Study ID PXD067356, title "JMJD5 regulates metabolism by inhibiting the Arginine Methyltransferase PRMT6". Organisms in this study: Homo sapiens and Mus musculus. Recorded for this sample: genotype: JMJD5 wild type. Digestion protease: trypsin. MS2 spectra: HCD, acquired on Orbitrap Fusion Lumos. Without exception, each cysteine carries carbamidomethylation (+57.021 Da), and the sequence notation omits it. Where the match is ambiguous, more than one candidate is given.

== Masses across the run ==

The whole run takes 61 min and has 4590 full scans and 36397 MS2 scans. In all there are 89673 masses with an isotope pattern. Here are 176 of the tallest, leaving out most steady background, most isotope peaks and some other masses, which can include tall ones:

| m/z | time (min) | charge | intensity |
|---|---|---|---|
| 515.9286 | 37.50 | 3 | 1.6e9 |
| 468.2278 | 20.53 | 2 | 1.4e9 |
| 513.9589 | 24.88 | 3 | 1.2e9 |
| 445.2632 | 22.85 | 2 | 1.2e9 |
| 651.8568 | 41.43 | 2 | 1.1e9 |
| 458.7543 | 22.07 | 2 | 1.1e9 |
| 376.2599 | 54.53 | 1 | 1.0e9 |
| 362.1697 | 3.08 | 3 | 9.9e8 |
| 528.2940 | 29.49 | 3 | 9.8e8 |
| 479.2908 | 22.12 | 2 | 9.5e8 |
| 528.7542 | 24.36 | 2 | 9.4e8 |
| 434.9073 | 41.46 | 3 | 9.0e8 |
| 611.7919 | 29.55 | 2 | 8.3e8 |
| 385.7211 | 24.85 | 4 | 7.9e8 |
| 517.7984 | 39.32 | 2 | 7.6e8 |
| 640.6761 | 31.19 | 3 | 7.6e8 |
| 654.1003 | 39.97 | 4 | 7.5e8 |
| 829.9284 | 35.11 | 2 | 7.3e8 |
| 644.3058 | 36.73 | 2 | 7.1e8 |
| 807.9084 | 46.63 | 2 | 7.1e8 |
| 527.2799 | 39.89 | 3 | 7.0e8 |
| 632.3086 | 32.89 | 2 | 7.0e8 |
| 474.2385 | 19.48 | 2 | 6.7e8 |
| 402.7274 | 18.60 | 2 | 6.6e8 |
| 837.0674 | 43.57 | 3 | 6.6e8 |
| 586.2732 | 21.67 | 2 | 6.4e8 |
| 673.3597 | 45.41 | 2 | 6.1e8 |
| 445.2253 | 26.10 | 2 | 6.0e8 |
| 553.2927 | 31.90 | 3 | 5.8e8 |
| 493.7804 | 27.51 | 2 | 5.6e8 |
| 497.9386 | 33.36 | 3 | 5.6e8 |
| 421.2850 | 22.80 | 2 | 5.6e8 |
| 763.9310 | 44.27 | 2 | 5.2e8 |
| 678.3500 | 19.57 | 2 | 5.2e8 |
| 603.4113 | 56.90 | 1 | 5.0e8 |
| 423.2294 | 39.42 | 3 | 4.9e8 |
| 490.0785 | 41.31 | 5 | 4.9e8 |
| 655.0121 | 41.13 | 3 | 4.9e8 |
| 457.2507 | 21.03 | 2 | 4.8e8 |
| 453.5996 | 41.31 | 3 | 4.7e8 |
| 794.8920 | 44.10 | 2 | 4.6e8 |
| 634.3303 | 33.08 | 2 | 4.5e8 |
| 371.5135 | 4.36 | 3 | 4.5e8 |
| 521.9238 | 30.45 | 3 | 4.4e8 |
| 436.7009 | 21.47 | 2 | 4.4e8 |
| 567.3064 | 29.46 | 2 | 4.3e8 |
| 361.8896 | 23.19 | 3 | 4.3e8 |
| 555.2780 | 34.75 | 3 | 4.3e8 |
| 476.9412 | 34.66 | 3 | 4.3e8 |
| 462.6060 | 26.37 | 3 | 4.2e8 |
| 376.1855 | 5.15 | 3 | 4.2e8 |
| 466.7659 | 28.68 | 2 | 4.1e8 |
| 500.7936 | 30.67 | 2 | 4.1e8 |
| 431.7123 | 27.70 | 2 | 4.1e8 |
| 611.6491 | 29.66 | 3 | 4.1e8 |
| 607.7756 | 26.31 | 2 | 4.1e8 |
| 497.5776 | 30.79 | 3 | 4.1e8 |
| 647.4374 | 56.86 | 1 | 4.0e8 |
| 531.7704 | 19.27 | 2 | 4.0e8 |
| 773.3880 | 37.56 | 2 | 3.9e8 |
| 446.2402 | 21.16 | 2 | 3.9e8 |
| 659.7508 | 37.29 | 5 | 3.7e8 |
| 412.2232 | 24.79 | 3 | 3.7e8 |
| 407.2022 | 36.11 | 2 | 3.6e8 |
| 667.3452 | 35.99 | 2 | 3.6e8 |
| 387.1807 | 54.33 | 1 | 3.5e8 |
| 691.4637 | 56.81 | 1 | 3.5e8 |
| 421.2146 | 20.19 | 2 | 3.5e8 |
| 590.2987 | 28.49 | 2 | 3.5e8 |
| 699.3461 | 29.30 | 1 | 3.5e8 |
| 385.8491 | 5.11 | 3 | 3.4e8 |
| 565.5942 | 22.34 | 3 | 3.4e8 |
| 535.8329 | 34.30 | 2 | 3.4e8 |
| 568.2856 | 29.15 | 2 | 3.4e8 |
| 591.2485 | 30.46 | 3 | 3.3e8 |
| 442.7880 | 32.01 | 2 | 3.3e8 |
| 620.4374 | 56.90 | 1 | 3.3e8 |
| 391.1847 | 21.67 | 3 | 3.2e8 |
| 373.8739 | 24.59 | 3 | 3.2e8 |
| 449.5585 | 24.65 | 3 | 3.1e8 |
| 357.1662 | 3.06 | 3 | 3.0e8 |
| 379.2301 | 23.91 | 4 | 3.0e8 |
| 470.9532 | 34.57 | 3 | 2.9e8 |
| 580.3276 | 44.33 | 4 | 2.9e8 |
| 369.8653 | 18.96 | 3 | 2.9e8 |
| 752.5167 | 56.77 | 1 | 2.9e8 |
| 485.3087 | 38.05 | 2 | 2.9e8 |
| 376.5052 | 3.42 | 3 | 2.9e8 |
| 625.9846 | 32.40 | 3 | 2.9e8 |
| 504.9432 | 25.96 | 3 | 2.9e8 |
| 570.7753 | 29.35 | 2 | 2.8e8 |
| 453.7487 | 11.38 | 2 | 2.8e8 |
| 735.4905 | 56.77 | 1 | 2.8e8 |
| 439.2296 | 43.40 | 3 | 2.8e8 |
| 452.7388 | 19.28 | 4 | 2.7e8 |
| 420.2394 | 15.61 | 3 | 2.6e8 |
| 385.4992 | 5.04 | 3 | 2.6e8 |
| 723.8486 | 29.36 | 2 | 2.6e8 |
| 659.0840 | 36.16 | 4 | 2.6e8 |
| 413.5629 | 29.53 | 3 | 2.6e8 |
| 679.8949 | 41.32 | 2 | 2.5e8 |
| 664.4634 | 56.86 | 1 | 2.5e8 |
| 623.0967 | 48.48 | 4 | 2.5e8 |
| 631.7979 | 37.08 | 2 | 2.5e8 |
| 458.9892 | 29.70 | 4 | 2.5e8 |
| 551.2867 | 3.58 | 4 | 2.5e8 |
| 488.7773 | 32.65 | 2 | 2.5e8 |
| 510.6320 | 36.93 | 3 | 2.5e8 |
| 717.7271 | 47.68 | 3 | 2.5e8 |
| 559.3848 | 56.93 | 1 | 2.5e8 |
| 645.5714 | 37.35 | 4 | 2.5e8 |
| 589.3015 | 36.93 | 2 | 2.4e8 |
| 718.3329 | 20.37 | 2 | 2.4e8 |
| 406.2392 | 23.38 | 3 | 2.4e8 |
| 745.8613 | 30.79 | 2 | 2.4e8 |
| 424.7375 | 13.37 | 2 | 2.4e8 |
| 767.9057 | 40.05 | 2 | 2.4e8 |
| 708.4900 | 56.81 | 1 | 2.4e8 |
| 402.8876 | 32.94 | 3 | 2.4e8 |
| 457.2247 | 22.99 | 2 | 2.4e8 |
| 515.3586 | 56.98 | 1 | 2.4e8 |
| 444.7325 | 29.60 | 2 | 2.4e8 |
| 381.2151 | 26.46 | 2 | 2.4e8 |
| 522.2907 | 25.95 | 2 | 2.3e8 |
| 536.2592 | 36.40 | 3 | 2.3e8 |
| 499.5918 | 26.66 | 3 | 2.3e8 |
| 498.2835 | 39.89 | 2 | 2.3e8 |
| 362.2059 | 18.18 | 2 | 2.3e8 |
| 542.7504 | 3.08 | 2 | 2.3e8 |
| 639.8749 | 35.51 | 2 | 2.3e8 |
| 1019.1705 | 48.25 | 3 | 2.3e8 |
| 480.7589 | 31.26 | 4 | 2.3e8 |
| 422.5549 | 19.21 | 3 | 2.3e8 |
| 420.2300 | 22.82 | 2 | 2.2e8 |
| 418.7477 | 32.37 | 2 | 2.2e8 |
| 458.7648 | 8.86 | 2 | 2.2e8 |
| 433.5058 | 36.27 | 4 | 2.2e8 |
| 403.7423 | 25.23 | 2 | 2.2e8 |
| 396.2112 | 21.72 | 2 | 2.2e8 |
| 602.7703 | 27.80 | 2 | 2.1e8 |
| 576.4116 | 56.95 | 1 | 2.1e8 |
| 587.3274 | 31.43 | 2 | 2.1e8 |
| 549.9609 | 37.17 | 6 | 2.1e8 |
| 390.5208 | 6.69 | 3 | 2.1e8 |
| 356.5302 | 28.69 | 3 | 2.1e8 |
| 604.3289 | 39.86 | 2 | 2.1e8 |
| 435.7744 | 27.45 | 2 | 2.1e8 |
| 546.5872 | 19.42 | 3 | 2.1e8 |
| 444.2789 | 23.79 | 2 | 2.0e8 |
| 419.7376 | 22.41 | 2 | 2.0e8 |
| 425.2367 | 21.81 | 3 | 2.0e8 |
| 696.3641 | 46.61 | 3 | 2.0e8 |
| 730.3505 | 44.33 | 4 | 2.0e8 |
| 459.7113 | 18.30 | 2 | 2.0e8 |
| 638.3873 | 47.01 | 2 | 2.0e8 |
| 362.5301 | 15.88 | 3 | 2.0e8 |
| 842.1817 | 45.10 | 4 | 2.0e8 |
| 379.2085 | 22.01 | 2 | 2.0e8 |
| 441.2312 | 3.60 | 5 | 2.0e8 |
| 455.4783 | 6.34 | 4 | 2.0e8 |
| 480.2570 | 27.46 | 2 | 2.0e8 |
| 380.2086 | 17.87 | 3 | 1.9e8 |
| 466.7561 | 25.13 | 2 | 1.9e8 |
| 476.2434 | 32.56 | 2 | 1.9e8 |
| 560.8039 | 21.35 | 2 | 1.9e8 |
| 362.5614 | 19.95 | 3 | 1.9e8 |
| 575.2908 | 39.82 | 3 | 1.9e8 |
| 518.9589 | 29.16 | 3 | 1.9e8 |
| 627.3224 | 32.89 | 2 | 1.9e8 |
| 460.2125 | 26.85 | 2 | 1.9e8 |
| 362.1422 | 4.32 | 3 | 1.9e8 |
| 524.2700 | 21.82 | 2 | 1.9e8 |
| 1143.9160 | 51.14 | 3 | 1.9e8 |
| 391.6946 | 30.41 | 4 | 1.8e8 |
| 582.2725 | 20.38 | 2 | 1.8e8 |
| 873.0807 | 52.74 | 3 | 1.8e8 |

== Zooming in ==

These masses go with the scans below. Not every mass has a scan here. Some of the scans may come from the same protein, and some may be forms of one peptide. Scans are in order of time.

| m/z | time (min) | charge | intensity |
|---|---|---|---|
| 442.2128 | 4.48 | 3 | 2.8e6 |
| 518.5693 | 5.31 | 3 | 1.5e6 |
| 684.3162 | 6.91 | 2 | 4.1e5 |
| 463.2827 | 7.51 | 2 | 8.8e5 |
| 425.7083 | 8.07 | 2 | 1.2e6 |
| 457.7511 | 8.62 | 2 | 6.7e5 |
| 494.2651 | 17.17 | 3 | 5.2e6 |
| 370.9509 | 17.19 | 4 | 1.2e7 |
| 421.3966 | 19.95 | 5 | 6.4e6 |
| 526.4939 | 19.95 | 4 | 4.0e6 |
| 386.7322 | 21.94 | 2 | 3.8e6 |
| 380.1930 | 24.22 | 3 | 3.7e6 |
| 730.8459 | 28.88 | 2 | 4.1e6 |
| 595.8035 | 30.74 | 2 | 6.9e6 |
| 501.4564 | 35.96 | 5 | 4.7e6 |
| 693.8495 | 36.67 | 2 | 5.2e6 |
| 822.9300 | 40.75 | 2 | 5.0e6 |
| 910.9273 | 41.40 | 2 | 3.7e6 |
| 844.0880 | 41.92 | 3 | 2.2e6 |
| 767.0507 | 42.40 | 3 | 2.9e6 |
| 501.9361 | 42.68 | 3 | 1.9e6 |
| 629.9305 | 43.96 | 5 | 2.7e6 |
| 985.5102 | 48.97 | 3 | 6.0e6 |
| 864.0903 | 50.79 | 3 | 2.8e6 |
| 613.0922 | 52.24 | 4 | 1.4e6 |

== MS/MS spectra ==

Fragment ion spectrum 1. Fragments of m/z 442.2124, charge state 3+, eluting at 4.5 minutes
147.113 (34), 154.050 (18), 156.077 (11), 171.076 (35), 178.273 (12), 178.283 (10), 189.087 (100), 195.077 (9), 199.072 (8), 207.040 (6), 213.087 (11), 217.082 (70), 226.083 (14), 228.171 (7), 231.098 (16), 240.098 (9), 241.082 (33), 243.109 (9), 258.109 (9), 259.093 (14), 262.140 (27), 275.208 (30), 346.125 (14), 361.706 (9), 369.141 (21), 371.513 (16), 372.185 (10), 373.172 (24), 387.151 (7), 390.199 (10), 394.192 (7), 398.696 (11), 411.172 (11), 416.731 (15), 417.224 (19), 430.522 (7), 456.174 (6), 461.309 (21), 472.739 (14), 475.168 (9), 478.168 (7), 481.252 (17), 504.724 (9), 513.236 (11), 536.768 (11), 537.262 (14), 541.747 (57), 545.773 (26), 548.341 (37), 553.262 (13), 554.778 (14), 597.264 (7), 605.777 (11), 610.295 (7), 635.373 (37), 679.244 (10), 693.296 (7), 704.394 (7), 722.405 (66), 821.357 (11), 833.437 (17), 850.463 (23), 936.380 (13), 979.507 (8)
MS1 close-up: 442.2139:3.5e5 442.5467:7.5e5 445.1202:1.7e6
Top hit: SEEEQSSSSVKK
Estimated confidence: secure
Protein: Heterogeneous nuclear ribonucleoproteins C1/C2 (HNRNPC, P07910)
Labelled peaks: 147.113 (y1), 189.087 (a2), 199.072 (b2-H2O), 217.082 (b2), 228.171 (int VK), 231.098 (int EE-CO), 240.098 (int EQ-H2O), 241.082 (int EE-H2O), 258.109 (int EQ), 259.093 (int EE), 275.208 (y2), 346.125 (b3), 361.706 (y7++), 369.141 (int EEQ-H2O), 387.151 (int EEQ), 416.731 (y8-H2O++), 417.224 (y8-NH3++), 461.309 (y4), 475.168 (b4), 481.252 (y9-H2O++), 545.773 (y10-H2O++), 548.341 (y5), 554.778 (y10++), 610.295 (y11-H2O++), 635.373 (y6), 704.394 (y7-H2O), 722.405 (y7), 833.437 (y8-NH3), 850.463 (y8), 979.507 (y9)

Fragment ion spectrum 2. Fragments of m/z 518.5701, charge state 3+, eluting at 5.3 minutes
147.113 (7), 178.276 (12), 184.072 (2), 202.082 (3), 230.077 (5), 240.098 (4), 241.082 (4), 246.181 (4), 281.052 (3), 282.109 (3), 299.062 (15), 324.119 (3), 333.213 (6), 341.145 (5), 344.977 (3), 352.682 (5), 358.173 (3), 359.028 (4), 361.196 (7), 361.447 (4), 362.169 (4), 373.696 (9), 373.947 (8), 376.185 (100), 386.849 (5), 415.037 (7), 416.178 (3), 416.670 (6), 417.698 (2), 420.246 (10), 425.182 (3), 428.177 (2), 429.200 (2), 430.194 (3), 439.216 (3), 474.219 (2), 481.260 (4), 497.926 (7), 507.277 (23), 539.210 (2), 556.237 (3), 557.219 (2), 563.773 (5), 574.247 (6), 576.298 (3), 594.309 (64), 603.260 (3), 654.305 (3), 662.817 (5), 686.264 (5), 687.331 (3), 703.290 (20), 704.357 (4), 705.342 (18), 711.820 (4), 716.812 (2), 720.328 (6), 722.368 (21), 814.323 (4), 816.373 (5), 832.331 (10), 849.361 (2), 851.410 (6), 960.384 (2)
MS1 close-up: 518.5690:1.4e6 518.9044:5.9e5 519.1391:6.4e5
Top hit: NDKSEEEQSSSSVK
Estimated confidence: secure
Protein: Heterogeneous nuclear ribonucleoproteins C1/C2 (HNRNPC, P07910)
Labelled peaks: 147.113 (y1), 202.082 (a2), 230.077 (b2), 246.181 (y2), 333.213 (y3), 341.145 (b3-NH3), 352.682 (y7-H2O++), 358.173 (b3), 416.670 (b7++), 417.698 (y8-NH3++), 420.246 (y4), 428.177 (b4-NH3), 474.219 (int KSEE), 507.277 (y5), 556.237 (b5-H2O), 557.219 (b5-NH3), 574.247 (b5), 576.298 (y6-H2O), 594.309 (y6), 654.305 (y12-NH3++), 662.817 (y12++), 686.264 (b6-NH3), 703.290 (b6), 704.357 (y7-H2O), 705.342 (y7-NH3), 711.820 (y13-NH3++), 720.328 (y13++), 722.368 (y7), 814.323 (b7-H2O), 832.331 (b7), 851.410 (y8), 960.384 (b8)

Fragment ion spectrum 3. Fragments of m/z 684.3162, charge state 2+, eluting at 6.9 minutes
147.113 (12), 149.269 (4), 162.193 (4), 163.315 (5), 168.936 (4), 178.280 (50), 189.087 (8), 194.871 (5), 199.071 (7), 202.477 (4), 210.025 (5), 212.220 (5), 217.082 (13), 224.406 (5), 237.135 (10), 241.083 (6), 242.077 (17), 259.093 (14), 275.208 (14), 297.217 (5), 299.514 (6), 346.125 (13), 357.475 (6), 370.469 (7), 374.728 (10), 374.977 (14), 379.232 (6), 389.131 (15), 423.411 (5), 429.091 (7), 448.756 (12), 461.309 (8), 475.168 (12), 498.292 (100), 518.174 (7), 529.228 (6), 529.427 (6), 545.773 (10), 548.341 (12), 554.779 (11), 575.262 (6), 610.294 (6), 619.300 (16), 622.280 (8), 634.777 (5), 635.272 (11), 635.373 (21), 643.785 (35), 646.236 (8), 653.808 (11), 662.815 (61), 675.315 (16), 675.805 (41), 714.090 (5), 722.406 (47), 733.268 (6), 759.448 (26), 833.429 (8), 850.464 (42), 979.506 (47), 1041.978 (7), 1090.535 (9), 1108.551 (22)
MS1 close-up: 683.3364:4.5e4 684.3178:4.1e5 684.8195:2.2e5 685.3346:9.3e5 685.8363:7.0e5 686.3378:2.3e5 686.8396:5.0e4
Compared with scan 1, this peptide measures about 43.00 Da heavier. Recurring here: that scan's y2, y4, y5, y6, y7, y8, y9 and y10++. Shifted by that mass: that scan's b3 to 389.131, b4 to 518.174.
Top hit: [Carbamyl]-SEEEQSSSSVKK
Estimated confidence: probable
Protein: Heterogeneous nuclear ribonucleoproteins C1/C2 (HNRNPC, P07910)
Labelled peaks: 147.113 (y1), 241.083 (int EE-H2O), 242.077 (b2-H2O), 259.093 (int EE), 275.208 (y2), 389.131 (b3), 461.309 (y4), 518.174 (b4), 545.773 (y10-H2O++), 548.341 (y5), 554.779 (y10++), 610.294 (y11-H2O++), 619.300 (y11++), 635.373 (y6), 646.236 (b5), 675.315 (p-H2O++), 675.805 (p-NH3++), 722.406 (y7), 733.268 (b6), 850.464 (y8), 979.506 (y9), 1090.535 (y10-H2O), 1108.551 (y10)

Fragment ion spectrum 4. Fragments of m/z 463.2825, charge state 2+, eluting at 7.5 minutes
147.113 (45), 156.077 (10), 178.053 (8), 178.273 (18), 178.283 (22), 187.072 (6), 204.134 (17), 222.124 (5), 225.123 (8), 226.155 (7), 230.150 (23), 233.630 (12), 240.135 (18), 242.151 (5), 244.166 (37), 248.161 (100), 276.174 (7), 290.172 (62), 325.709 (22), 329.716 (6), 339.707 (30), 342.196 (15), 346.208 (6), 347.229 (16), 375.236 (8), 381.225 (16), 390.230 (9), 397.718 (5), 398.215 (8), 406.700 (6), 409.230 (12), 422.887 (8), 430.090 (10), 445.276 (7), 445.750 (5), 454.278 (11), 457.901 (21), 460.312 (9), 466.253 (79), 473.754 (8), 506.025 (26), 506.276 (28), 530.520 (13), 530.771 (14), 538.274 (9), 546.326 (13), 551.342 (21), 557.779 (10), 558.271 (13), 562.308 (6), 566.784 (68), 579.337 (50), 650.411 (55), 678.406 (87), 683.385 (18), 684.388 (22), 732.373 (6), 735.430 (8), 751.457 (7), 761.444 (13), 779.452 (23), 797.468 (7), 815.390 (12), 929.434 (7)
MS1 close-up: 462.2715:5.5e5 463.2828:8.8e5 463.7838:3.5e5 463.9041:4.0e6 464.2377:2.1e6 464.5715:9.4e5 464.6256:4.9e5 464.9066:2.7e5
Top hit: RATHLVTK
Estimated confidence: probable
Protein: Serine/threonine-protein kinase SIK3 (SIK3, Q9Y2K2)
Labelled peaks: 147.113 (y1), 230.150 (y2-H2O), 233.630 (b4++), 248.161 (y2), 290.172 (b5++), 339.707 (b6++), 347.229 (y3), 381.225 (b7-H2O++), 390.230 (b7++), 454.278 (p-H2O++), 460.312 (y4), 466.253 (b4), 551.342 (a5), 562.308 (b5-NH3), 579.337 (b5), 650.411 (a6), 678.406 (b6), 751.457 (a7), 761.444 (b7-H2O), 779.452 (b7)

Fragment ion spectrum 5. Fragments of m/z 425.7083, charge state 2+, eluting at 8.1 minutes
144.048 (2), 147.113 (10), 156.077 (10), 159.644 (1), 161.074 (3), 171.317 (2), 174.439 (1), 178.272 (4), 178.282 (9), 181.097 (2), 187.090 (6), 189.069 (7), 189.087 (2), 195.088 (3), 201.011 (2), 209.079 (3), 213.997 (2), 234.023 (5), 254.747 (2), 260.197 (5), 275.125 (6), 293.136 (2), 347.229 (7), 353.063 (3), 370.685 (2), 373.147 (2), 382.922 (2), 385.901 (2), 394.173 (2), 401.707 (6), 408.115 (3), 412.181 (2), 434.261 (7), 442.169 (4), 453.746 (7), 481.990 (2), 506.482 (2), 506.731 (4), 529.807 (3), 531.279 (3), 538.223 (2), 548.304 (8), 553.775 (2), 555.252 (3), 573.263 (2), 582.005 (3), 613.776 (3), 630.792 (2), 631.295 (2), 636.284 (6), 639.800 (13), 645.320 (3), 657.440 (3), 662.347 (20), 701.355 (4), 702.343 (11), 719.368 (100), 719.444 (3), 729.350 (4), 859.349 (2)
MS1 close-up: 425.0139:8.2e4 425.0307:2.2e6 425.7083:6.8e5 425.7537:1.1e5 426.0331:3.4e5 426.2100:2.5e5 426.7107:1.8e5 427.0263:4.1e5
Top hit: MGNNSSIK
Estimated confidence: secure
Protein: Serine/threonine-protein kinase SIK3 (SIK3, Q9Y2K2)
Labelled peaks: 147.113 (y1), 161.074 (a2), 189.069 (b2), 260.197 (y2), 347.229 (y3), 373.147 (int GNNS), 434.261 (y4), 531.279 (y5-NH3), 548.304 (y5), 645.320 (y6-NH3), 662.347 (y6), 701.355 (y7-H2O), 702.343 (y7-NH3), 719.368 (y7)

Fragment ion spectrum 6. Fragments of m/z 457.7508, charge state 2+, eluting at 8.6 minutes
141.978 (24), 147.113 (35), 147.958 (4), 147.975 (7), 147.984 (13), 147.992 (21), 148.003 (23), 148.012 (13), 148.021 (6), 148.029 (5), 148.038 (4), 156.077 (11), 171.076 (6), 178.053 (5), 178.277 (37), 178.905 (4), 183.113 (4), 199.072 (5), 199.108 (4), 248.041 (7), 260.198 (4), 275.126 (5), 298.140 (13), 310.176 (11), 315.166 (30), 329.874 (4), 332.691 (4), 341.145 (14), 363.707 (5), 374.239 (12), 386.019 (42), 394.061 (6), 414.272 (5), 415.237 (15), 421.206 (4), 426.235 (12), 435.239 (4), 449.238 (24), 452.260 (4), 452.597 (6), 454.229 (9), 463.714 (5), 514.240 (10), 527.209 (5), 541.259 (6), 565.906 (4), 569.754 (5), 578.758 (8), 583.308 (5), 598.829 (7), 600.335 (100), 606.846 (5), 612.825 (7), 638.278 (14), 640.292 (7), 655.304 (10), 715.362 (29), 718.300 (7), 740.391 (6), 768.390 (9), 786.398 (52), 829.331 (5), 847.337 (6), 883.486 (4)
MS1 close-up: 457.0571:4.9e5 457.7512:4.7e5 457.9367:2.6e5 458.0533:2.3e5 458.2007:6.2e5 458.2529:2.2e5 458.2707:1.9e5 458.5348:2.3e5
Top hit: KADPENIK
Estimated confidence: secure
Protein: Telomere-associated protein RIF1 (RIF1, Q5UIP0)
Labelled peaks: 147.113 (y1), 183.113 (b2-NH3), 260.198 (y2), 298.140 (b3-NH3), 315.166 (b3), 341.145 (int PEN), 374.239 (y3), 449.238 (p-NH3++), 454.229 (int PENI), 541.259 (b5), 583.308 (y5-NH3), 600.335 (y5), 638.278 (b6-NH3), 655.304 (b6), 715.362 (y6), 740.391 (a7), 768.390 (b7), 786.398 (y7)

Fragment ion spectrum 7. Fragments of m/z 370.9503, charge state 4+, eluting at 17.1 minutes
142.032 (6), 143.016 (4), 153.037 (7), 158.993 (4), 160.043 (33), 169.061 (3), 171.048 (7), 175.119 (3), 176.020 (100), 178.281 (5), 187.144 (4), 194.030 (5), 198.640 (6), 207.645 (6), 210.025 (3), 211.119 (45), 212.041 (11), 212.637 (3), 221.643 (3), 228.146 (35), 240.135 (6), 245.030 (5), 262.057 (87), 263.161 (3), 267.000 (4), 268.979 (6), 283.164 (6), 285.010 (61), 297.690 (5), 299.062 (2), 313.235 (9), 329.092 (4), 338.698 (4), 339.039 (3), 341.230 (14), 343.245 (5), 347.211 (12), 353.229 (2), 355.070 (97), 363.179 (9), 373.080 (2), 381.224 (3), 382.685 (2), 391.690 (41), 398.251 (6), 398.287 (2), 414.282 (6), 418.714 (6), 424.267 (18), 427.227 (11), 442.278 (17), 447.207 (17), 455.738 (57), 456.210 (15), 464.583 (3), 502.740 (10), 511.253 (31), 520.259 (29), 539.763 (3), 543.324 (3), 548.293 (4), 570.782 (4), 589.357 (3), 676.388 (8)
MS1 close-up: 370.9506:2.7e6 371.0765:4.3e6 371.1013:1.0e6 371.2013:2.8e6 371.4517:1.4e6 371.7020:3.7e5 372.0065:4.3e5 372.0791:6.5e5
Top hit: ARLTEGCSFRRK
Estimated confidence: secure
Protein: Small ribosomal subunit protein eS27 (RPS27, P42677) (or a close relative)
Labelled peaks: 211.119 (b2-NH3), 212.637 (b4-H2O++), 221.643 (b4++), 228.146 (b2), 313.235 (a3), 338.698 (y5-NH3++), 341.230 (b3), 347.211 (y5++), 414.282 (a4), 418.714 (y6-NH3++), 424.267 (b4-H2O), 427.227 (y6++), 442.278 (b4), 455.738 (y7++), 511.253 (y8-H2O++), 520.259 (y8++), 570.782 (y9++), 589.357 (y4-NH3), 676.388 (y5-NH3)

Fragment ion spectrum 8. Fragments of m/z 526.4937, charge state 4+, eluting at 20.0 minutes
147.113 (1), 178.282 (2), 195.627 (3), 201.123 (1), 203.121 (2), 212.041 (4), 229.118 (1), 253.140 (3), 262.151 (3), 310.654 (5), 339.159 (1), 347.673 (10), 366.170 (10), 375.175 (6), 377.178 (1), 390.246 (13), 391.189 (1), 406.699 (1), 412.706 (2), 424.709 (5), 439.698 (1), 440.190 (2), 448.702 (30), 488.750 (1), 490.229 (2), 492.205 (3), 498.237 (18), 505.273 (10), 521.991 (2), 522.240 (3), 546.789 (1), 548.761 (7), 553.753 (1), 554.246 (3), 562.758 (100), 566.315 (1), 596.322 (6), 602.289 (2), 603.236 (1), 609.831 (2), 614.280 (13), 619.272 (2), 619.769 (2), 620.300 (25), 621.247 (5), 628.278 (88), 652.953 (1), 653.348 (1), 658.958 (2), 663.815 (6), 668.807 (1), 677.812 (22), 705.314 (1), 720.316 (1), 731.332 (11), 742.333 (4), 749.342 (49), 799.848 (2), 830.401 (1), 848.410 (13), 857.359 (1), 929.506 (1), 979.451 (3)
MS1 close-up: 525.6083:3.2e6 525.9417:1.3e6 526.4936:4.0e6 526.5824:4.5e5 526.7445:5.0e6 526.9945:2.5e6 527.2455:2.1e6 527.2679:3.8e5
Top hit: RHREDSDVEMVEDDSRK
Estimated confidence: secure
Protein: DNA mismatch repair protein Mlh1 (MLH1, P40692)
Labelled peaks: 147.113 (y1), 195.627 (y3++), 201.123 (int VE-CO), 229.118 (int VE), 253.140 (y4++), 310.654 (y5++), 339.159 (b5-NH3++), 347.673 (b5++), 366.170 (y6-H2O++), 375.175 (y6++), 390.246 (y3), 391.189 (b6++), 424.709 (y7++), 439.698 (b7-H2O++), 440.190 (b7-NH3++), 448.702 (b7++), 490.229 (y8++), 498.237 (b8++), 505.273 (y4), 521.991 (p-H2O++++), 522.240 (p-NH3++++), 553.753 (b9-H2O++), 554.246 (b9-NH3++), 562.758 (b9++), 602.289 (y5-H2O), 619.272 (b10-H2O++), 619.769 (b10-NH3++), 620.300 (y5), 628.278 (b10++), 652.953 (b16+++), 668.807 (b11-H2O++), 677.812 (b11++), 705.314 (y12++), 731.332 (y6-H2O), 742.333 (b12++), 749.342 (y6), 799.848 (b13++), 830.401 (y7-H2O), 848.410 (y7), 857.359 (b14++), 979.451 (y8)

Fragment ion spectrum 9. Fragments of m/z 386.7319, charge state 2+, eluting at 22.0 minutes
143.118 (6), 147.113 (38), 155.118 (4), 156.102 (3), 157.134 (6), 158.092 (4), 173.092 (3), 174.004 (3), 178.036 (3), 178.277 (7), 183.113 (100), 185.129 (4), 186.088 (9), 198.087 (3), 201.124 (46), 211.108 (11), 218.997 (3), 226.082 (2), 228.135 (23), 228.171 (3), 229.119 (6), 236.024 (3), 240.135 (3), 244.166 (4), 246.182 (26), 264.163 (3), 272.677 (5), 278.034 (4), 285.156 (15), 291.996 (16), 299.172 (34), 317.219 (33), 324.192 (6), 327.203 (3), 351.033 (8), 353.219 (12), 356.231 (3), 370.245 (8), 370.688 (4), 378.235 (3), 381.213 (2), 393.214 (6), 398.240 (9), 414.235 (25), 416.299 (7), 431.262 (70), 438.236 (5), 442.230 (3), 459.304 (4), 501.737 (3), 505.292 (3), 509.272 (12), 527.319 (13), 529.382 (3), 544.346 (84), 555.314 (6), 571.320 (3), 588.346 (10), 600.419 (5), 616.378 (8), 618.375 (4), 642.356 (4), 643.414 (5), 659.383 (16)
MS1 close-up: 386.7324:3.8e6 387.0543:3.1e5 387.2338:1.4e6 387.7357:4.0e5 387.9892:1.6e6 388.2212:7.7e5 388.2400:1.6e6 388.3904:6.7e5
Top hit: EVLNAVK
Estimated confidence: secure
Protein: RNA polymerase-associated protein CTR9 homolog (CTR9, Q6PD62)
Labelled peaks: 147.113 (y1), 158.092 (int NA-CO), 186.088 (int NA), 201.124 (a2), 211.108 (b2-H2O), 228.135 (int LN), 228.171 (y2-H2O), 229.119 (b2), 246.182 (y2), 264.163 (y5-NH3++), 272.677 (y5++), 285.156 (int NAV), 299.172 (int LNA), 317.219 (y3), 324.192 (b3-H2O), 327.203 (int VLN), 398.240 (int VLNA), 414.235 (y4-NH3), 431.262 (y4), 438.236 (b4-H2O), 509.272 (b5-H2O), 527.319 (y5-NH3), 544.346 (y5), 643.414 (y6)

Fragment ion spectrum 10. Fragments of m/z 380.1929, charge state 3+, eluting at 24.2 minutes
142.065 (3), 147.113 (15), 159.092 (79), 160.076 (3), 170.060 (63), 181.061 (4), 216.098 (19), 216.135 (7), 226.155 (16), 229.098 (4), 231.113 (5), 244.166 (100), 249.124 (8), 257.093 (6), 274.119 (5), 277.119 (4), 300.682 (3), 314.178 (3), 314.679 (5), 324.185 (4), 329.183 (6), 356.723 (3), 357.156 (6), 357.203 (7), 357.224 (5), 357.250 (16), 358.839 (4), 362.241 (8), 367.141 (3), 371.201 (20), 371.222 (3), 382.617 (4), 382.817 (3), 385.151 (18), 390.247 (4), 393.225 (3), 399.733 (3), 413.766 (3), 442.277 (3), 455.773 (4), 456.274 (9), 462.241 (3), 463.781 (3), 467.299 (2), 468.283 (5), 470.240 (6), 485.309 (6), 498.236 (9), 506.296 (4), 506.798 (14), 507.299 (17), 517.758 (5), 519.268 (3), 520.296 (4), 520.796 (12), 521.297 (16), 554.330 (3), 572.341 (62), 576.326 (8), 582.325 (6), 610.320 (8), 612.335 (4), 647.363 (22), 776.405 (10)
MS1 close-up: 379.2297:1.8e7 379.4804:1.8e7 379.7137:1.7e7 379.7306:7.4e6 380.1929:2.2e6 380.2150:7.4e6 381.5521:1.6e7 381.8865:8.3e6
Top hit: SQFEAWRSK
Estimated confidence: secure
Protein: PAX3- and PAX7-binding protein 1 (PAXBP1, Q9Y5B6)
Labelled peaks: 147.113 (y1), 159.092 (immonium W), 216.098 (b2), 216.135 (y2-H2O), 324.185 (y5++), 390.247 (y3), 462.241 (y7++), 517.758 (y8-NH3++), 576.326 (y4), 647.363 (y5), 776.405 (y6)

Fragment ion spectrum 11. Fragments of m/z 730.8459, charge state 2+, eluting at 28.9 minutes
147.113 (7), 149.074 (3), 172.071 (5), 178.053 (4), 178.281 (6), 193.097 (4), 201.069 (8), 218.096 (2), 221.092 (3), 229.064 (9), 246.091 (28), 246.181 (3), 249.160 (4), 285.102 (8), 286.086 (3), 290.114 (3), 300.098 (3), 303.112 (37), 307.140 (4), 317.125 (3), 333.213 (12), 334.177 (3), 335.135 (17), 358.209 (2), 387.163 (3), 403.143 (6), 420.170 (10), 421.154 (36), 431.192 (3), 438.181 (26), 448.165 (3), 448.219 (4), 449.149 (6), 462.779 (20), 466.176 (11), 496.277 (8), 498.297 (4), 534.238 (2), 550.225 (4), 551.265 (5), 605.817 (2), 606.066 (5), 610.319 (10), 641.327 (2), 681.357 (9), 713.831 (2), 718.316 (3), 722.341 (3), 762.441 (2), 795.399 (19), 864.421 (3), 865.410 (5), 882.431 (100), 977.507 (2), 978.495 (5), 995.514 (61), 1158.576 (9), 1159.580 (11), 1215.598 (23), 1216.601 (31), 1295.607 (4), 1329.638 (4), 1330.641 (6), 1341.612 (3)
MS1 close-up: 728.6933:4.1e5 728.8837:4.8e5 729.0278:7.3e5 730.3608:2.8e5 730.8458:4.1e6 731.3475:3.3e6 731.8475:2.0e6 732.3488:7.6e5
Top hit: MNGYISNANYSVK
Estimated confidence: secure
Protein: DNA mismatch repair protein Mlh1 (MLH1, P40692)
Labelled peaks: 147.113 (y1), 172.071 (int NG), 193.097 (int GY-CO), 218.096 (a2), 221.092 (int GY), 229.064 (b2-NH3), 246.091 (b2), 246.181 (y2), 285.102 (b3-H2O), 286.086 (b3-NH3), 303.112 (b3), 333.213 (y3), 334.177 (int GYI), 335.135 (int NGY), 387.163 (int SNAN), 438.181 (a4), 448.165 (b4-H2O), 448.219 (int NGYI), 449.149 (b4-NH3), 466.176 (b4), 496.277 (y4), 610.319 (y5), 681.357 (y6), 795.399 (y7), 864.421 (y8-H2O), 865.410 (y8-NH3), 882.431 (y8), 977.507 (y9-H2O), 978.495 (y9-NH3), 995.514 (y9), 1158.576 (y10), 1159.580 (y10 iso1), 1215.598 (y11), 1216.601 (y11 iso1), 1329.638 (y12), 1330.641 (y12 iso1)

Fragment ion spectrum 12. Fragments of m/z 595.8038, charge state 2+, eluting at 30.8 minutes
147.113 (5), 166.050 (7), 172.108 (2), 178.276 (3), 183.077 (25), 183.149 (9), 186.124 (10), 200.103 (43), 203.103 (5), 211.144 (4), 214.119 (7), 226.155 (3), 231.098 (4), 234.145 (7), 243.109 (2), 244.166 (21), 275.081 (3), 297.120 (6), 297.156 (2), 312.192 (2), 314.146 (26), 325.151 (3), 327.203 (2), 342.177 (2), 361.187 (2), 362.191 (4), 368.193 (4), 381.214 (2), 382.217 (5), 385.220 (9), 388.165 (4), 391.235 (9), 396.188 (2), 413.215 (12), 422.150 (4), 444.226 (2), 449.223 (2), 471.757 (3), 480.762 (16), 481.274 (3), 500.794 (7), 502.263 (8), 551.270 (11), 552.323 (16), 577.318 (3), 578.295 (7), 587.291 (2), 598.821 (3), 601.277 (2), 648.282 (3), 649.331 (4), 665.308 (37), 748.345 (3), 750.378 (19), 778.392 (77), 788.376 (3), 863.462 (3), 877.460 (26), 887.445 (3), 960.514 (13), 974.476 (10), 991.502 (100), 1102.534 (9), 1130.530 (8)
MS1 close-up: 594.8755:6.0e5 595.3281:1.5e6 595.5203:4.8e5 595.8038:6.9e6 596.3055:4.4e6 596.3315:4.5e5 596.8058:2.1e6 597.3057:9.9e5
Top hit: AQNVINCFPK
Estimated confidence: secure
Protein: PAX3- and PAX7-binding protein 1 (PAXBP1, Q9Y5B6)
Labelled peaks: 147.113 (y1), 172.108 (a2), 183.077 (b2-NH3), 186.124 (int NV-CO), 200.103 (b2), 214.119 (int NV), 226.155 (y2-H2O), 243.109 (int QN), 244.166 (y2), 275.081 (int NC), 297.120 (b3-NH3), 314.146 (b3), 327.203 (int NVI), 342.177 (int QNV), 385.220 (a4), 388.165 (int INC), 391.235 (y3), 396.188 (b4-NH3), 413.215 (b4), 422.150 (int NCF), 551.270 (y4), 587.291 (p-NH3++), 648.282 (y5-NH3), 665.308 (y5), 778.392 (y6), 877.460 (y7), 974.476 (y8-NH3), 991.502 (y8), 1102.534 (y9-NH3)

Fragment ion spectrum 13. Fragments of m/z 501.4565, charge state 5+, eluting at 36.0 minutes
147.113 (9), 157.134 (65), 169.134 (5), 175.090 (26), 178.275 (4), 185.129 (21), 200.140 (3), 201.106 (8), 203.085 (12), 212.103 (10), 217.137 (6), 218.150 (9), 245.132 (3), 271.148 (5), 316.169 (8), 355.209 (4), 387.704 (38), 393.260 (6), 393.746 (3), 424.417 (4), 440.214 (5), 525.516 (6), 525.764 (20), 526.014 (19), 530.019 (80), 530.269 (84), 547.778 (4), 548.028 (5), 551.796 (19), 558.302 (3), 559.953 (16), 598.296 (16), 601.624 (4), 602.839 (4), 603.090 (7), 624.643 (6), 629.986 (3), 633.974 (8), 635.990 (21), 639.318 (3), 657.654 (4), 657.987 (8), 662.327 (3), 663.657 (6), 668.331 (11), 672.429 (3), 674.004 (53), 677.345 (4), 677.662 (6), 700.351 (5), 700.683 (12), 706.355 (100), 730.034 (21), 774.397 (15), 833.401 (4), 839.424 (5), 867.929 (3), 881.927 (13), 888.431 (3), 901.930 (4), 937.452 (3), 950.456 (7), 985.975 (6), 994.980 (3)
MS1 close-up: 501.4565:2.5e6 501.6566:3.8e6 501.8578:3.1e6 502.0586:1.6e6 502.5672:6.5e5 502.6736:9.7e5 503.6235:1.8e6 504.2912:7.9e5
Top hit: ALMAPNLDSFGRDRALYQEHAK
Estimated confidence: probable
Protein: PAX3- and PAX7-binding protein 1 (PAXBP1, Q9Y5B6)
Labelled peaks: 147.113 (y1), 157.134 (a2), 175.090 (int MA-CO), 185.129 (b2), 200.140 (y2-H2O), 203.085 (int MA), 212.103 (int PN), 217.137 (int LM-CO), 218.150 (y2), 245.132 (int LM), 316.169 (b3), 355.209 (y3), 440.214 (int PNLD), 558.302 (y9++), 559.953 (y14+++), 598.296 (b6), 635.990 (y16+++), 674.004 (b18+++), 706.355 (y18+++), 730.034 (y19+++), 839.424 (y14++), 888.431 (y15-NH3++)

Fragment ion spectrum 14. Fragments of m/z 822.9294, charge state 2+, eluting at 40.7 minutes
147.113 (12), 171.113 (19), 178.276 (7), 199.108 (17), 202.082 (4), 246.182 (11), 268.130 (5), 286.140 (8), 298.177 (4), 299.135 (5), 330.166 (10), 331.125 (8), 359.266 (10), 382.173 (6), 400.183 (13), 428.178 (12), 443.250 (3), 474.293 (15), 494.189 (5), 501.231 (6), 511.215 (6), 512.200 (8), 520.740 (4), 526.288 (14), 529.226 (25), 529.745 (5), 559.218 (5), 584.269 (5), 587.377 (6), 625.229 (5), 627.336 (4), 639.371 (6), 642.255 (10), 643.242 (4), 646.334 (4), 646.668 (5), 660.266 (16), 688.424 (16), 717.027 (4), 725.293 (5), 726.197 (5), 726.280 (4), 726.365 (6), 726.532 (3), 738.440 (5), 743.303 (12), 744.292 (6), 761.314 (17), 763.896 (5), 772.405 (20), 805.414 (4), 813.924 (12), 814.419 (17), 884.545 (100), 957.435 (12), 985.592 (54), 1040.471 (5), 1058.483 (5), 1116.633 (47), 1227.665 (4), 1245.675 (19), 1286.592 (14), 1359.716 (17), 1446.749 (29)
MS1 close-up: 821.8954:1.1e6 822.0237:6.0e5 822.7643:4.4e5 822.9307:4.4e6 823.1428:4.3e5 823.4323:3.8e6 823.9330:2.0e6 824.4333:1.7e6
Top hit: TPSNEMTPVTIDLVK
Estimated confidence: secure
Protein: PAX3- and PAX7-binding protein 1 (PAXBP1, Q9Y5B6)
Labelled peaks: 147.113 (y1), 171.113 (a2), 199.108 (b2), 202.082 (int SN), 246.182 (y2), 268.130 (b3-H2O), 286.140 (b3), 298.177 (int TPV), 299.135 (int PSN), 330.166 (int TID), 331.125 (int SNE), 359.266 (y3), 382.173 (b4-H2O), 400.183 (b4), 428.178 (int PSNE), 443.250 (int TIDL), 474.293 (y4), 501.231 (a5), 511.215 (b5-H2O), 512.200 (b5-NH3), 526.288 (int PVTID), 529.226 (b5), 559.218 (int PSNEM), 587.377 (y5), 639.371 (int PVTIDL), 642.255 (b6-H2O), 643.242 (b6-NH3), 660.266 (b6), 688.424 (y6), 743.303 (b7-H2O), 744.292 (b7-NH3), 761.314 (b7), 763.896 (y14-NH3++), 772.405 (y14++), 813.924 (p-H2O++), 814.419 (p-NH3++), 884.545 (y8), 957.435 (b9), 985.592 (y9), 1040.471 (b10-H2O), 1058.483 (b10), 1116.633 (y10), 1227.665 (y11-H2O), 1245.675 (y11), 1286.592 (b12), 1359.716 (y12), 1446.749 (y13)

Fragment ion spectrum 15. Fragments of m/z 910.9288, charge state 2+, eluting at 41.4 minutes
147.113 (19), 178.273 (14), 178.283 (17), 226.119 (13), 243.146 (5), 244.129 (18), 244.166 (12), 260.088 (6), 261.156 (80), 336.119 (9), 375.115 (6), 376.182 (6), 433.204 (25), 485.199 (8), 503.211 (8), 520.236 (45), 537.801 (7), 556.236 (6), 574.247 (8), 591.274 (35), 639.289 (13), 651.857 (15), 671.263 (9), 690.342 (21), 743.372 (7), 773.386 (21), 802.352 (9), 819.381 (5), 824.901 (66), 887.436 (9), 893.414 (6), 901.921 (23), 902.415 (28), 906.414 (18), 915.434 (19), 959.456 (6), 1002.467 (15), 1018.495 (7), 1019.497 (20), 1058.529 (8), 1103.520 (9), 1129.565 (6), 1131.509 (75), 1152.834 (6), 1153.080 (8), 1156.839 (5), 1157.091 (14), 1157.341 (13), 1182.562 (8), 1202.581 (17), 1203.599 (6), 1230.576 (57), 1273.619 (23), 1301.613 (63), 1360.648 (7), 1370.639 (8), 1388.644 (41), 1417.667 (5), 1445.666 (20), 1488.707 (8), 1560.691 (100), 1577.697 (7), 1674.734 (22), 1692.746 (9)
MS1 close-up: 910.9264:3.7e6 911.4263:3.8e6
Top hit: GDYFRYLSEVASGDNK
Estimated confidence: secure
Protein: 14-3-3 protein beta/alpha (YWHAB, P31946)
Labelled peaks: 147.113 (y1), 243.146 (y2-H2O), 244.129 (y2-NH3), 260.088 (int SGD), 261.156 (y2), 336.119 (b3), 376.182 (y3), 433.204 (y4), 503.211 (y5-NH3), 520.236 (y5), 574.247 (y6-NH3), 591.274 (y6), 639.289 (b5), 690.342 (y7), 743.372 (y13++), 802.352 (b6), 819.381 (y8), 824.901 (y14++), 887.436 (a7), 901.921 (p-H2O++), 902.415 (p-NH3++), 906.414 (y9), 915.434 (b7), 1002.467 (b8), 1019.497 (y10), 1103.520 (a9), 1131.509 (b9), 1182.562 (y11), 1202.581 (a10), 1230.576 (b10), 1273.619 (a11), 1301.613 (b11), 1360.648 (a12), 1370.639 (b12-H2O), 1388.644 (b12), 1417.667 (a13), 1445.666 (b13), 1560.691 (b14), 1674.734 (b15)

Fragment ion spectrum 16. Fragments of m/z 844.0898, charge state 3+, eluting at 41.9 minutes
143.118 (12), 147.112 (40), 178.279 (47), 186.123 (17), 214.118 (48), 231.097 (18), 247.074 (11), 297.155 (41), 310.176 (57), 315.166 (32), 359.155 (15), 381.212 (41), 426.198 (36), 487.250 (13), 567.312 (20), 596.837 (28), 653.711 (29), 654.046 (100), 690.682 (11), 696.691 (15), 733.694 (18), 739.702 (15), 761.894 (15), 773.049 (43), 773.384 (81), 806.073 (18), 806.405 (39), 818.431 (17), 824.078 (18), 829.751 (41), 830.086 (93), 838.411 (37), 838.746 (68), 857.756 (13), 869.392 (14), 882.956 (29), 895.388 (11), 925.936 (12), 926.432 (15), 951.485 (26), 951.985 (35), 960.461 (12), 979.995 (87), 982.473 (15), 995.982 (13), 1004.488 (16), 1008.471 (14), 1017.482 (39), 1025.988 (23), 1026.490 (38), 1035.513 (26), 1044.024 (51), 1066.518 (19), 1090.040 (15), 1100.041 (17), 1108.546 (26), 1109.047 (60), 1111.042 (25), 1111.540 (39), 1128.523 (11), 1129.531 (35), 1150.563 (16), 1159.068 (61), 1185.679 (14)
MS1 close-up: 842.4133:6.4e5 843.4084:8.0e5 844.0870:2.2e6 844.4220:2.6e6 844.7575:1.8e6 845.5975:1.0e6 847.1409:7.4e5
Top hit: [Carbamyl]-AVTEQGHELSNEERNLLSVAYK
Estimated confidence: favoured
Protein: 14-3-3 protein beta/alpha (YWHAB, P31946), if the peptide is right
Labelled peaks: 147.112 (y1), 186.123 (a2), 214.118 (b2), 231.097 (int TE), 297.155 (b3-H2O), 310.176 (y2), 315.166 (b3), 359.155 (int TEQ), 381.212 (y3), 426.198 (b4-H2O), 567.312 (y5), 596.837 (y10++), 761.894 (y13++), 773.049 (y20+++), 773.384 (y20+++ iso1), 806.073 (y21+++), 806.405 (y21+++ iso1), 818.431 (y14++), 838.411 (p-NH3+++), 838.746 (p-NH3+++ iso1), 869.392 (b15++), 882.956 (y15++), 895.388 (b8), 925.936 (b16++), 926.432 (b16++ iso1), 951.485 (y16++), 951.985 (y16++ iso1), 979.995 (y17++), 982.473 (b17++), 1008.471 (b9), 1017.482 (b18-NH3++), 1025.988 (b18++), 1026.490 (b18++ iso1), 1035.513 (y18-NH3++), 1044.024 (y18++), 1066.518 (b19-H2O++), 1100.041 (y19-NH3++), 1108.546 (y19++), 1109.047 (y19++ iso1), 1111.042 (b20++), 1111.540 (b20++ iso1), 1150.563 (y20-NH3++), 1159.068 (y20++)

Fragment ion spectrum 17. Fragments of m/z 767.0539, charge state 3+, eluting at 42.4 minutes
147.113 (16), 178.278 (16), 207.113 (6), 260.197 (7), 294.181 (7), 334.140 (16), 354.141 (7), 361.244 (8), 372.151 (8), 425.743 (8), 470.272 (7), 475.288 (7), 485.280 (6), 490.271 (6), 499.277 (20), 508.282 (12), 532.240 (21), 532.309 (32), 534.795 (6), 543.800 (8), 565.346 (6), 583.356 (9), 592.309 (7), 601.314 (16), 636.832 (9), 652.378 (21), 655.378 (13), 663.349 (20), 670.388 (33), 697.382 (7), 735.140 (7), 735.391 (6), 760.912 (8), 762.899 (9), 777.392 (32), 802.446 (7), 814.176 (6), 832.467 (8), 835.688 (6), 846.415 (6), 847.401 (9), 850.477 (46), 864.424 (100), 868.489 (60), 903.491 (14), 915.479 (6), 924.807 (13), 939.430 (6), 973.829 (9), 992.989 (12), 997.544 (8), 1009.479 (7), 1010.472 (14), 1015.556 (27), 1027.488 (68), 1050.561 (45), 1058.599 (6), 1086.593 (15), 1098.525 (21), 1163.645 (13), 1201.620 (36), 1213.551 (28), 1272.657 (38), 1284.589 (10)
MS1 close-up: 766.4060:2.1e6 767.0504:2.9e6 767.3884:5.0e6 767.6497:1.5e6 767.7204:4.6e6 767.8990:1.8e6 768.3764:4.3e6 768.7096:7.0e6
Top hit: EAIRISPTFADAYSNMGNTLK
Estimated confidence: secure
Protein: UDP-N-acetylglucosamine--peptide N-acetylglucosaminyltransferase 110 kDa subunit (OGT, O15294)
Labelled peaks: 147.113 (y1), 260.197 (y2), 334.140 (int FAD), 361.244 (y3), 425.743 (b8-H2O++), 470.272 (b4), 475.288 (y4), 499.277 (b9-H2O++), 508.282 (b9++), 532.240 (int PTFAD), 532.309 (y5), 534.795 (b10-H2O++), 543.800 (b10++), 565.346 (b5-H2O), 583.356 (b5), 592.309 (b11-H2O++), 601.314 (b11++), 636.832 (b12++), 652.378 (b6-H2O), 663.349 (y6), 670.388 (b6), 777.392 (y7), 846.415 (y8-H2O), 847.401 (y8-NH3), 850.477 (b8-H2O), 864.424 (y8), 868.489 (b8), 997.544 (b9-H2O), 1009.479 (y9-H2O), 1015.556 (b9), 1027.488 (y9), 1058.599 (a10), 1086.593 (b10), 1098.525 (y10), 1201.620 (b11), 1213.551 (y11), 1272.657 (b12), 1284.589 (y12)

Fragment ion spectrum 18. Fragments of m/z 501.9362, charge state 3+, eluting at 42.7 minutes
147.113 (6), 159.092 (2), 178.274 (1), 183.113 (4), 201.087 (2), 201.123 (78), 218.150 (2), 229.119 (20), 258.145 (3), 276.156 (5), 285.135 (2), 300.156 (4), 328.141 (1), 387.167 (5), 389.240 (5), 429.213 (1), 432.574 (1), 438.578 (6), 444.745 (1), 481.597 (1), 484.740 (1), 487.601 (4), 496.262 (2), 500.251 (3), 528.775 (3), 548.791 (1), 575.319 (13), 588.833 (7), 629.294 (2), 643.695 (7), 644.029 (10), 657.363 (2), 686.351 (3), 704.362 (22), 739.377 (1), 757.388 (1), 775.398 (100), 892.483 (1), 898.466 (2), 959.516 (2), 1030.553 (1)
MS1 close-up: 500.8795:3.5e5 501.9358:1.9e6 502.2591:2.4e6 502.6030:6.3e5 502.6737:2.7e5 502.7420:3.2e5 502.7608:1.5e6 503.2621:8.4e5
Top hit: [Carbamyl]-FHSQLMRLMVAK
Estimated confidence: uncertain
Protein: Signal recognition particle 9 kDa protein (SRP9, P49458), if the peptide is right
Labelled peaks: 147.113 (y1), 201.123 (y2-NH3), 218.150 (y2), 328.141 (b2), 438.578 (y11+++), 496.262 (p-NH3+++), 528.775 (b8++), 588.833 (y10++), 657.363 (y11++)

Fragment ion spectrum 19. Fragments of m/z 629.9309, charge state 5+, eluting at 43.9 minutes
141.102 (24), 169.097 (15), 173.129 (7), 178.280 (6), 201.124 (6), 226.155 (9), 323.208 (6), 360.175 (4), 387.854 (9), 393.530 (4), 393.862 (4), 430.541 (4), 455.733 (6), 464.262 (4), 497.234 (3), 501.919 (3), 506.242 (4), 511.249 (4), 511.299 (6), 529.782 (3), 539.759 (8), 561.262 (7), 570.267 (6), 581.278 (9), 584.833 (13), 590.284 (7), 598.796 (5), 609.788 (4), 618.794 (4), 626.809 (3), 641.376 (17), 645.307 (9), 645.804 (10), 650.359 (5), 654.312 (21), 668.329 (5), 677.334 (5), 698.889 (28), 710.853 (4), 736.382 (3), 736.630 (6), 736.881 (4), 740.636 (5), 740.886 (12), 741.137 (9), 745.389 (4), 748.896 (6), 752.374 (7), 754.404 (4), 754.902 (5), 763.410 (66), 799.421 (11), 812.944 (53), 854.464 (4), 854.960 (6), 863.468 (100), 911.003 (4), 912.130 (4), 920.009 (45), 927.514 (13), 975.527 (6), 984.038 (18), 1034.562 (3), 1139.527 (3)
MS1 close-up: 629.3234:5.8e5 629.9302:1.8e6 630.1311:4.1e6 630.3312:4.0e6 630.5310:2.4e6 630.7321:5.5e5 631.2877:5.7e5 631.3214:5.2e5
Top hit: APPKPCAGNQGTQITVEDLFYNIATRRK
Estimated confidence: probable
Protein: DNA mismatch repair protein Mlh1 (MLH1, P40692)
Labelled peaks: 141.102 (a2), 169.097 (b2), 173.129 (int TV-CO), 201.124 (int TV), 226.155 (int PK), 323.208 (int PPK), 511.249 (b10++), 511.299 (y8++), 539.759 (b11++), 581.278 (b12-H2O++), 584.833 (y9++), 590.284 (b12++), 641.376 (y10++), 645.307 (b13-H2O++), 645.804 (b13-NH3++), 654.312 (b13++), 698.889 (y11++), 710.853 (b14++), 752.374 (b15-H2O++), 754.404 (y12-H2O++), 754.902 (y12-NH3++), 763.410 (y12++), 812.944 (y13++), 854.464 (y14-H2O++), 854.960 (y14-NH3++), 863.468 (y14++), 911.003 (y15-H2O++), 920.009 (y15++), 975.527 (y16-NH3++), 984.038 (y16++), 1034.562 (y17++)

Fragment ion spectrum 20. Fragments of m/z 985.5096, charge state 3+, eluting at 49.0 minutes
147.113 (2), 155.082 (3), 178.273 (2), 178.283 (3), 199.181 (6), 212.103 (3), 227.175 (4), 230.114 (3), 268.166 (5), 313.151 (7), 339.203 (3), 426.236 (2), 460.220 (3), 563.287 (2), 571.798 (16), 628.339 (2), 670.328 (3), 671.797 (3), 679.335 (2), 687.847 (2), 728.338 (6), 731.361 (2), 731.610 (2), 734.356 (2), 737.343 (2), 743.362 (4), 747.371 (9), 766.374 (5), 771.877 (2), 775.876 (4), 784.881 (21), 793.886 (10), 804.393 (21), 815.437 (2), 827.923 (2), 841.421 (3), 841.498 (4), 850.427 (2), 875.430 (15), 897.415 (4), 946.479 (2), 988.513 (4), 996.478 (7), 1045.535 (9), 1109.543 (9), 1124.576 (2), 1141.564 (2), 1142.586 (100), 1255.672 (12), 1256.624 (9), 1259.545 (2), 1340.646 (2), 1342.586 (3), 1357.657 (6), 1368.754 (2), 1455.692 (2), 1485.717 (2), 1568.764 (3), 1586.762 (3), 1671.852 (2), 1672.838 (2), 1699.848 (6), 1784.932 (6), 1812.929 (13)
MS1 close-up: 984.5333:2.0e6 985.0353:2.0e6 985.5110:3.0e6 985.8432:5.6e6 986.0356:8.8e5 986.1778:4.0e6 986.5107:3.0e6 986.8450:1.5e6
Top hit: LLGSNSSRMYFTQTLLPGLAGPSGEMVK
Estimated confidence: secure
Protein: DNA mismatch repair protein Mlh1 (MLH1, P40692)
Labelled peaks: 147.113 (y1), 155.082 (int PG), 199.181 (a2), 212.103 (int TQ-H2O), 227.175 (b2), 230.114 (int TQ), 268.166 (int LPG), 313.151 (int AGPS), 339.203 (int PGLA), 563.287 (y5), 571.798 (y12++), 628.339 (y13++), 670.328 (b12-H2O++), 679.335 (b12++), 734.356 (b13-H2O++), 743.362 (b13++), 747.371 (y7), 784.881 (b14-H2O++), 793.886 (b14++), 804.393 (y8), 815.437 (b8), 841.421 (b15-H2O++), 850.427 (b15++), 875.430 (y9), 946.479 (b9), 988.513 (y10), 1045.535 (y11), 1109.543 (b10), 1124.576 (y12-H2O), 1142.586 (y12), 1255.672 (y13), 1357.657 (b12), 1368.754 (y14), 1485.717 (b13), 1568.764 (b14-H2O), 1586.762 (b14), 1671.852 (a15), 1699.848 (b15), 1784.932 (a16), 1812.929 (b16)

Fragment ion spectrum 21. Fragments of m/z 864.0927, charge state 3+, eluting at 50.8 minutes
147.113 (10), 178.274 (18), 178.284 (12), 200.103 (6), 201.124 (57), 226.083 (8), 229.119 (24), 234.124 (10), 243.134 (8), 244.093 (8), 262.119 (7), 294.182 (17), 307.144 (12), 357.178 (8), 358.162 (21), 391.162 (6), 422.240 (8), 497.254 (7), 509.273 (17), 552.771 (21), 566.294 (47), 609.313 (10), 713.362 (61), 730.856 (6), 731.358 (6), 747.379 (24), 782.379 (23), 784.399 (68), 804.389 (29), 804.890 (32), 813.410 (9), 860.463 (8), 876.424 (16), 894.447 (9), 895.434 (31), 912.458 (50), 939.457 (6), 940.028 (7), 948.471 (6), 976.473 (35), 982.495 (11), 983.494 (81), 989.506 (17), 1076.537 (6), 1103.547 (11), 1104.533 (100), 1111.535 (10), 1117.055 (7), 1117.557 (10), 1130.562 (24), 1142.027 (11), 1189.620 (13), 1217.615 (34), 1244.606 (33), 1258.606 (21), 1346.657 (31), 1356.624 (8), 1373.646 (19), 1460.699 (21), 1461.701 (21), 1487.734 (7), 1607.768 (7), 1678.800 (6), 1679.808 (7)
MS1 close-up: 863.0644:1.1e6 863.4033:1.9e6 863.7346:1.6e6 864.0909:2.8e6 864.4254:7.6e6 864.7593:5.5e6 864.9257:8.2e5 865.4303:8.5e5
Top hit: DIEPRTTYQIENFAQAFGSQFK
Estimated confidence: secure
Protein: Zinc finger protein 281 (ZNF281, Q9Y2X9)
Labelled peaks: 147.113 (y1), 200.103 (int AQ), 201.124 (a2), 226.083 (int EN-H2O), 229.119 (b2), 234.124 (int NF-CO), 243.134 (int IE), 244.093 (int EN), 262.119 (int NF), 294.182 (y2), 357.178 (int IEN), 358.162 (b3), 391.162 (int ENF), 422.240 (y3), 509.273 (y4), 552.771 (b9++), 566.294 (y5), 609.313 (b10++), 713.362 (y6), 730.856 (b12++), 731.358 (b12++ iso1), 747.379 (int PRTTYQ), 784.399 (y7), 804.389 (b13++), 804.890 (b13++ iso1), 813.410 (b7), 894.447 (y8-H2O), 895.434 (y8-NH3), 912.458 (y8), 939.457 (b16++), 976.473 (b8), 983.494 (y9), 1076.537 (a9), 1104.533 (b9), 1117.055 (y19++), 1117.557 (y19++ iso1), 1130.562 (y10), 1189.620 (a10), 1217.615 (b10), 1244.606 (y11), 1346.657 (b11), 1356.624 (y12-NH3), 1373.646 (y12), 1460.699 (b12), 1461.701 (b12 iso1), 1607.768 (b13), 1678.800 (b14), 1679.808 (b14 iso1)

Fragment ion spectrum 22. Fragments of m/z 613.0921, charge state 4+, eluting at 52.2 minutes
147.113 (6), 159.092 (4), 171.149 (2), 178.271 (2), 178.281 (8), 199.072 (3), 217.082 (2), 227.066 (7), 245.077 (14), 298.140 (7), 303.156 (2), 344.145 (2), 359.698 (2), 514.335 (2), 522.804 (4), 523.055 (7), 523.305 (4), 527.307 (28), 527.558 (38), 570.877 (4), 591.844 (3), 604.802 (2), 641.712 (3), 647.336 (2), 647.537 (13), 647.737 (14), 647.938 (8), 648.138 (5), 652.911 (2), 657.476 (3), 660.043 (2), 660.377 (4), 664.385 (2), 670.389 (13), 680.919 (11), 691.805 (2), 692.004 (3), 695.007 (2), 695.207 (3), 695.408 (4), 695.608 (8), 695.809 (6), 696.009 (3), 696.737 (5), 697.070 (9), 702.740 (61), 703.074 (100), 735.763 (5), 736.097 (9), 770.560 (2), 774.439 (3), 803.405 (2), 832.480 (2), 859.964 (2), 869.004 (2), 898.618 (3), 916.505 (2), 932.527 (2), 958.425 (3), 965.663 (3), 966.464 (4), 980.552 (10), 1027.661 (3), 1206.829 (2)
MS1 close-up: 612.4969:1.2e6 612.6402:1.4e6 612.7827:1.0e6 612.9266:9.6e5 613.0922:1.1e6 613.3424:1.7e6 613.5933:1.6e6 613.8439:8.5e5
Top hit: EDVPSERYLGYLEQLLRLKK
Estimated confidence: secure
Protein: Alpha-S1-casein (CSN1S1, P02662, Bos taurus), a common contaminant
Labelled peaks: 147.113 (y1), 217.082 (a2), 227.066 (b2-H2O), 245.077 (b2), 344.145 (b3), 514.335 (y8++), 527.307 (y17++++), 527.558 (y17++++ iso1), 570.877 (y9++), 657.476 (y5), 670.389 (y16+++), 680.919 (y11++), 702.740 (y17+++), 703.074 (y17+++ iso1), 735.763 (y18+++), 736.097 (y18+++ iso1), 770.560 (y6), 898.618 (y7), 958.425 (b8-H2O), 1027.661 (y8)

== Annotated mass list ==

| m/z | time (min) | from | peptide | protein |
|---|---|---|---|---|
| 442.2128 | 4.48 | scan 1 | SEEEQSSSSVKK | HNRNPC |
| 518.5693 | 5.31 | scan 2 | NDKSEEEQSSSSVK | HNRNPC |
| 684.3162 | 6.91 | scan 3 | [Carbamyl]-SEEEQSSSSVKK | HNRNPC |
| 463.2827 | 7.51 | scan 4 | RATHLVTK | SIK3 |
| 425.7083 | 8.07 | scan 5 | MGNNSSIK | SIK3 |
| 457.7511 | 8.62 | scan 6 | KADPENIK | RIF1 |
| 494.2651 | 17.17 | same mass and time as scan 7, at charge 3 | ARLTEGCSFRRK | RPS27 (or a close relative) |
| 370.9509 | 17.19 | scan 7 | ARLTEGCSFRRK | RPS27 (or a close relative) |
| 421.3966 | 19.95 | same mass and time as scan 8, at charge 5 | RHREDSDVEMVEDDSRK | MLH1 |
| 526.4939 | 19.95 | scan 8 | RHREDSDVEMVEDDSRK | MLH1 |
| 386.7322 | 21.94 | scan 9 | EVLNAVK | CTR9 |
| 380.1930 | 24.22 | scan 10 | SQFEAWRSK | PAXBP1 |
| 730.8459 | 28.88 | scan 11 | MNGYISNANYSVK | MLH1 |
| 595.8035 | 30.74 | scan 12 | AQNVINCFPK | PAXBP1 |
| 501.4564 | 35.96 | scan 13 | ALMAPNLDSFGRDRALYQEHAK | PAXBP1 |
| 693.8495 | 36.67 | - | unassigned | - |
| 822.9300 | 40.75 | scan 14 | TPSNEMTPVTIDLVK | PAXBP1 |
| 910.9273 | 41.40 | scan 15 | GDYFRYLSEVASGDNK | YWHAB |
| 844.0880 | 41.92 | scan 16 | [Carbamyl]-AVTEQGHELSNEERNLLSVAYK (uncertain) | YWHAB, if the peptide is right |
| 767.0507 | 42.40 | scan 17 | EAIRISPTFADAYSNMGNTLK | OGT |
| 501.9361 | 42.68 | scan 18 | [Carbamyl]-FHSQLMRLMVAK (only a guess) | SRP9, if the peptide is right |
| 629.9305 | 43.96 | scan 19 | APPKPCAGNQGTQITVEDLFYNIATRRK | MLH1 |
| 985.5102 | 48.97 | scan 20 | LLGSNSSRMYFTQTLLPGLAGPSGEMVK | MLH1 |
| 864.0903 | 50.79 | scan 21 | DIEPRTTYQIENFAQAFGSQFK | ZNF281 |
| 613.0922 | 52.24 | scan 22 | EDVPSERYLGYLEQLLRLKK | CSN1S1 of Bos taurus, a contaminant |

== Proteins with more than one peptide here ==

- Scans 1, 2 and 3: 2 peptides of Heterogeneous nuclear ribonucleoproteins C1/C2 (HNRNPC, P07910). These scans cover residues 230-244 of its 306 residues.
- Scans 4 and 5: 2 peptides of Serine/threonine-protein kinase SIK3 (SIK3, Q9Y2K2). These scans cover residues 82-89 and 642-649 of its 1321 residues.
- Scans 8, 11, 19 and 20: 4 peptides of DNA mismatch repair protein Mlh1 (MLH1, P40692). These scans cover residues 137-164, 242-254, 334-361 and 472-488 of its 756 residues.
- Scans 10, 12, 13 and 14: 4 peptides of PAX3- and PAX7-binding protein 1 (PAXBP1, Q9Y5B6). These scans cover residues 378-392, 505-526, 600-608 and 825-834 of its 917 residues.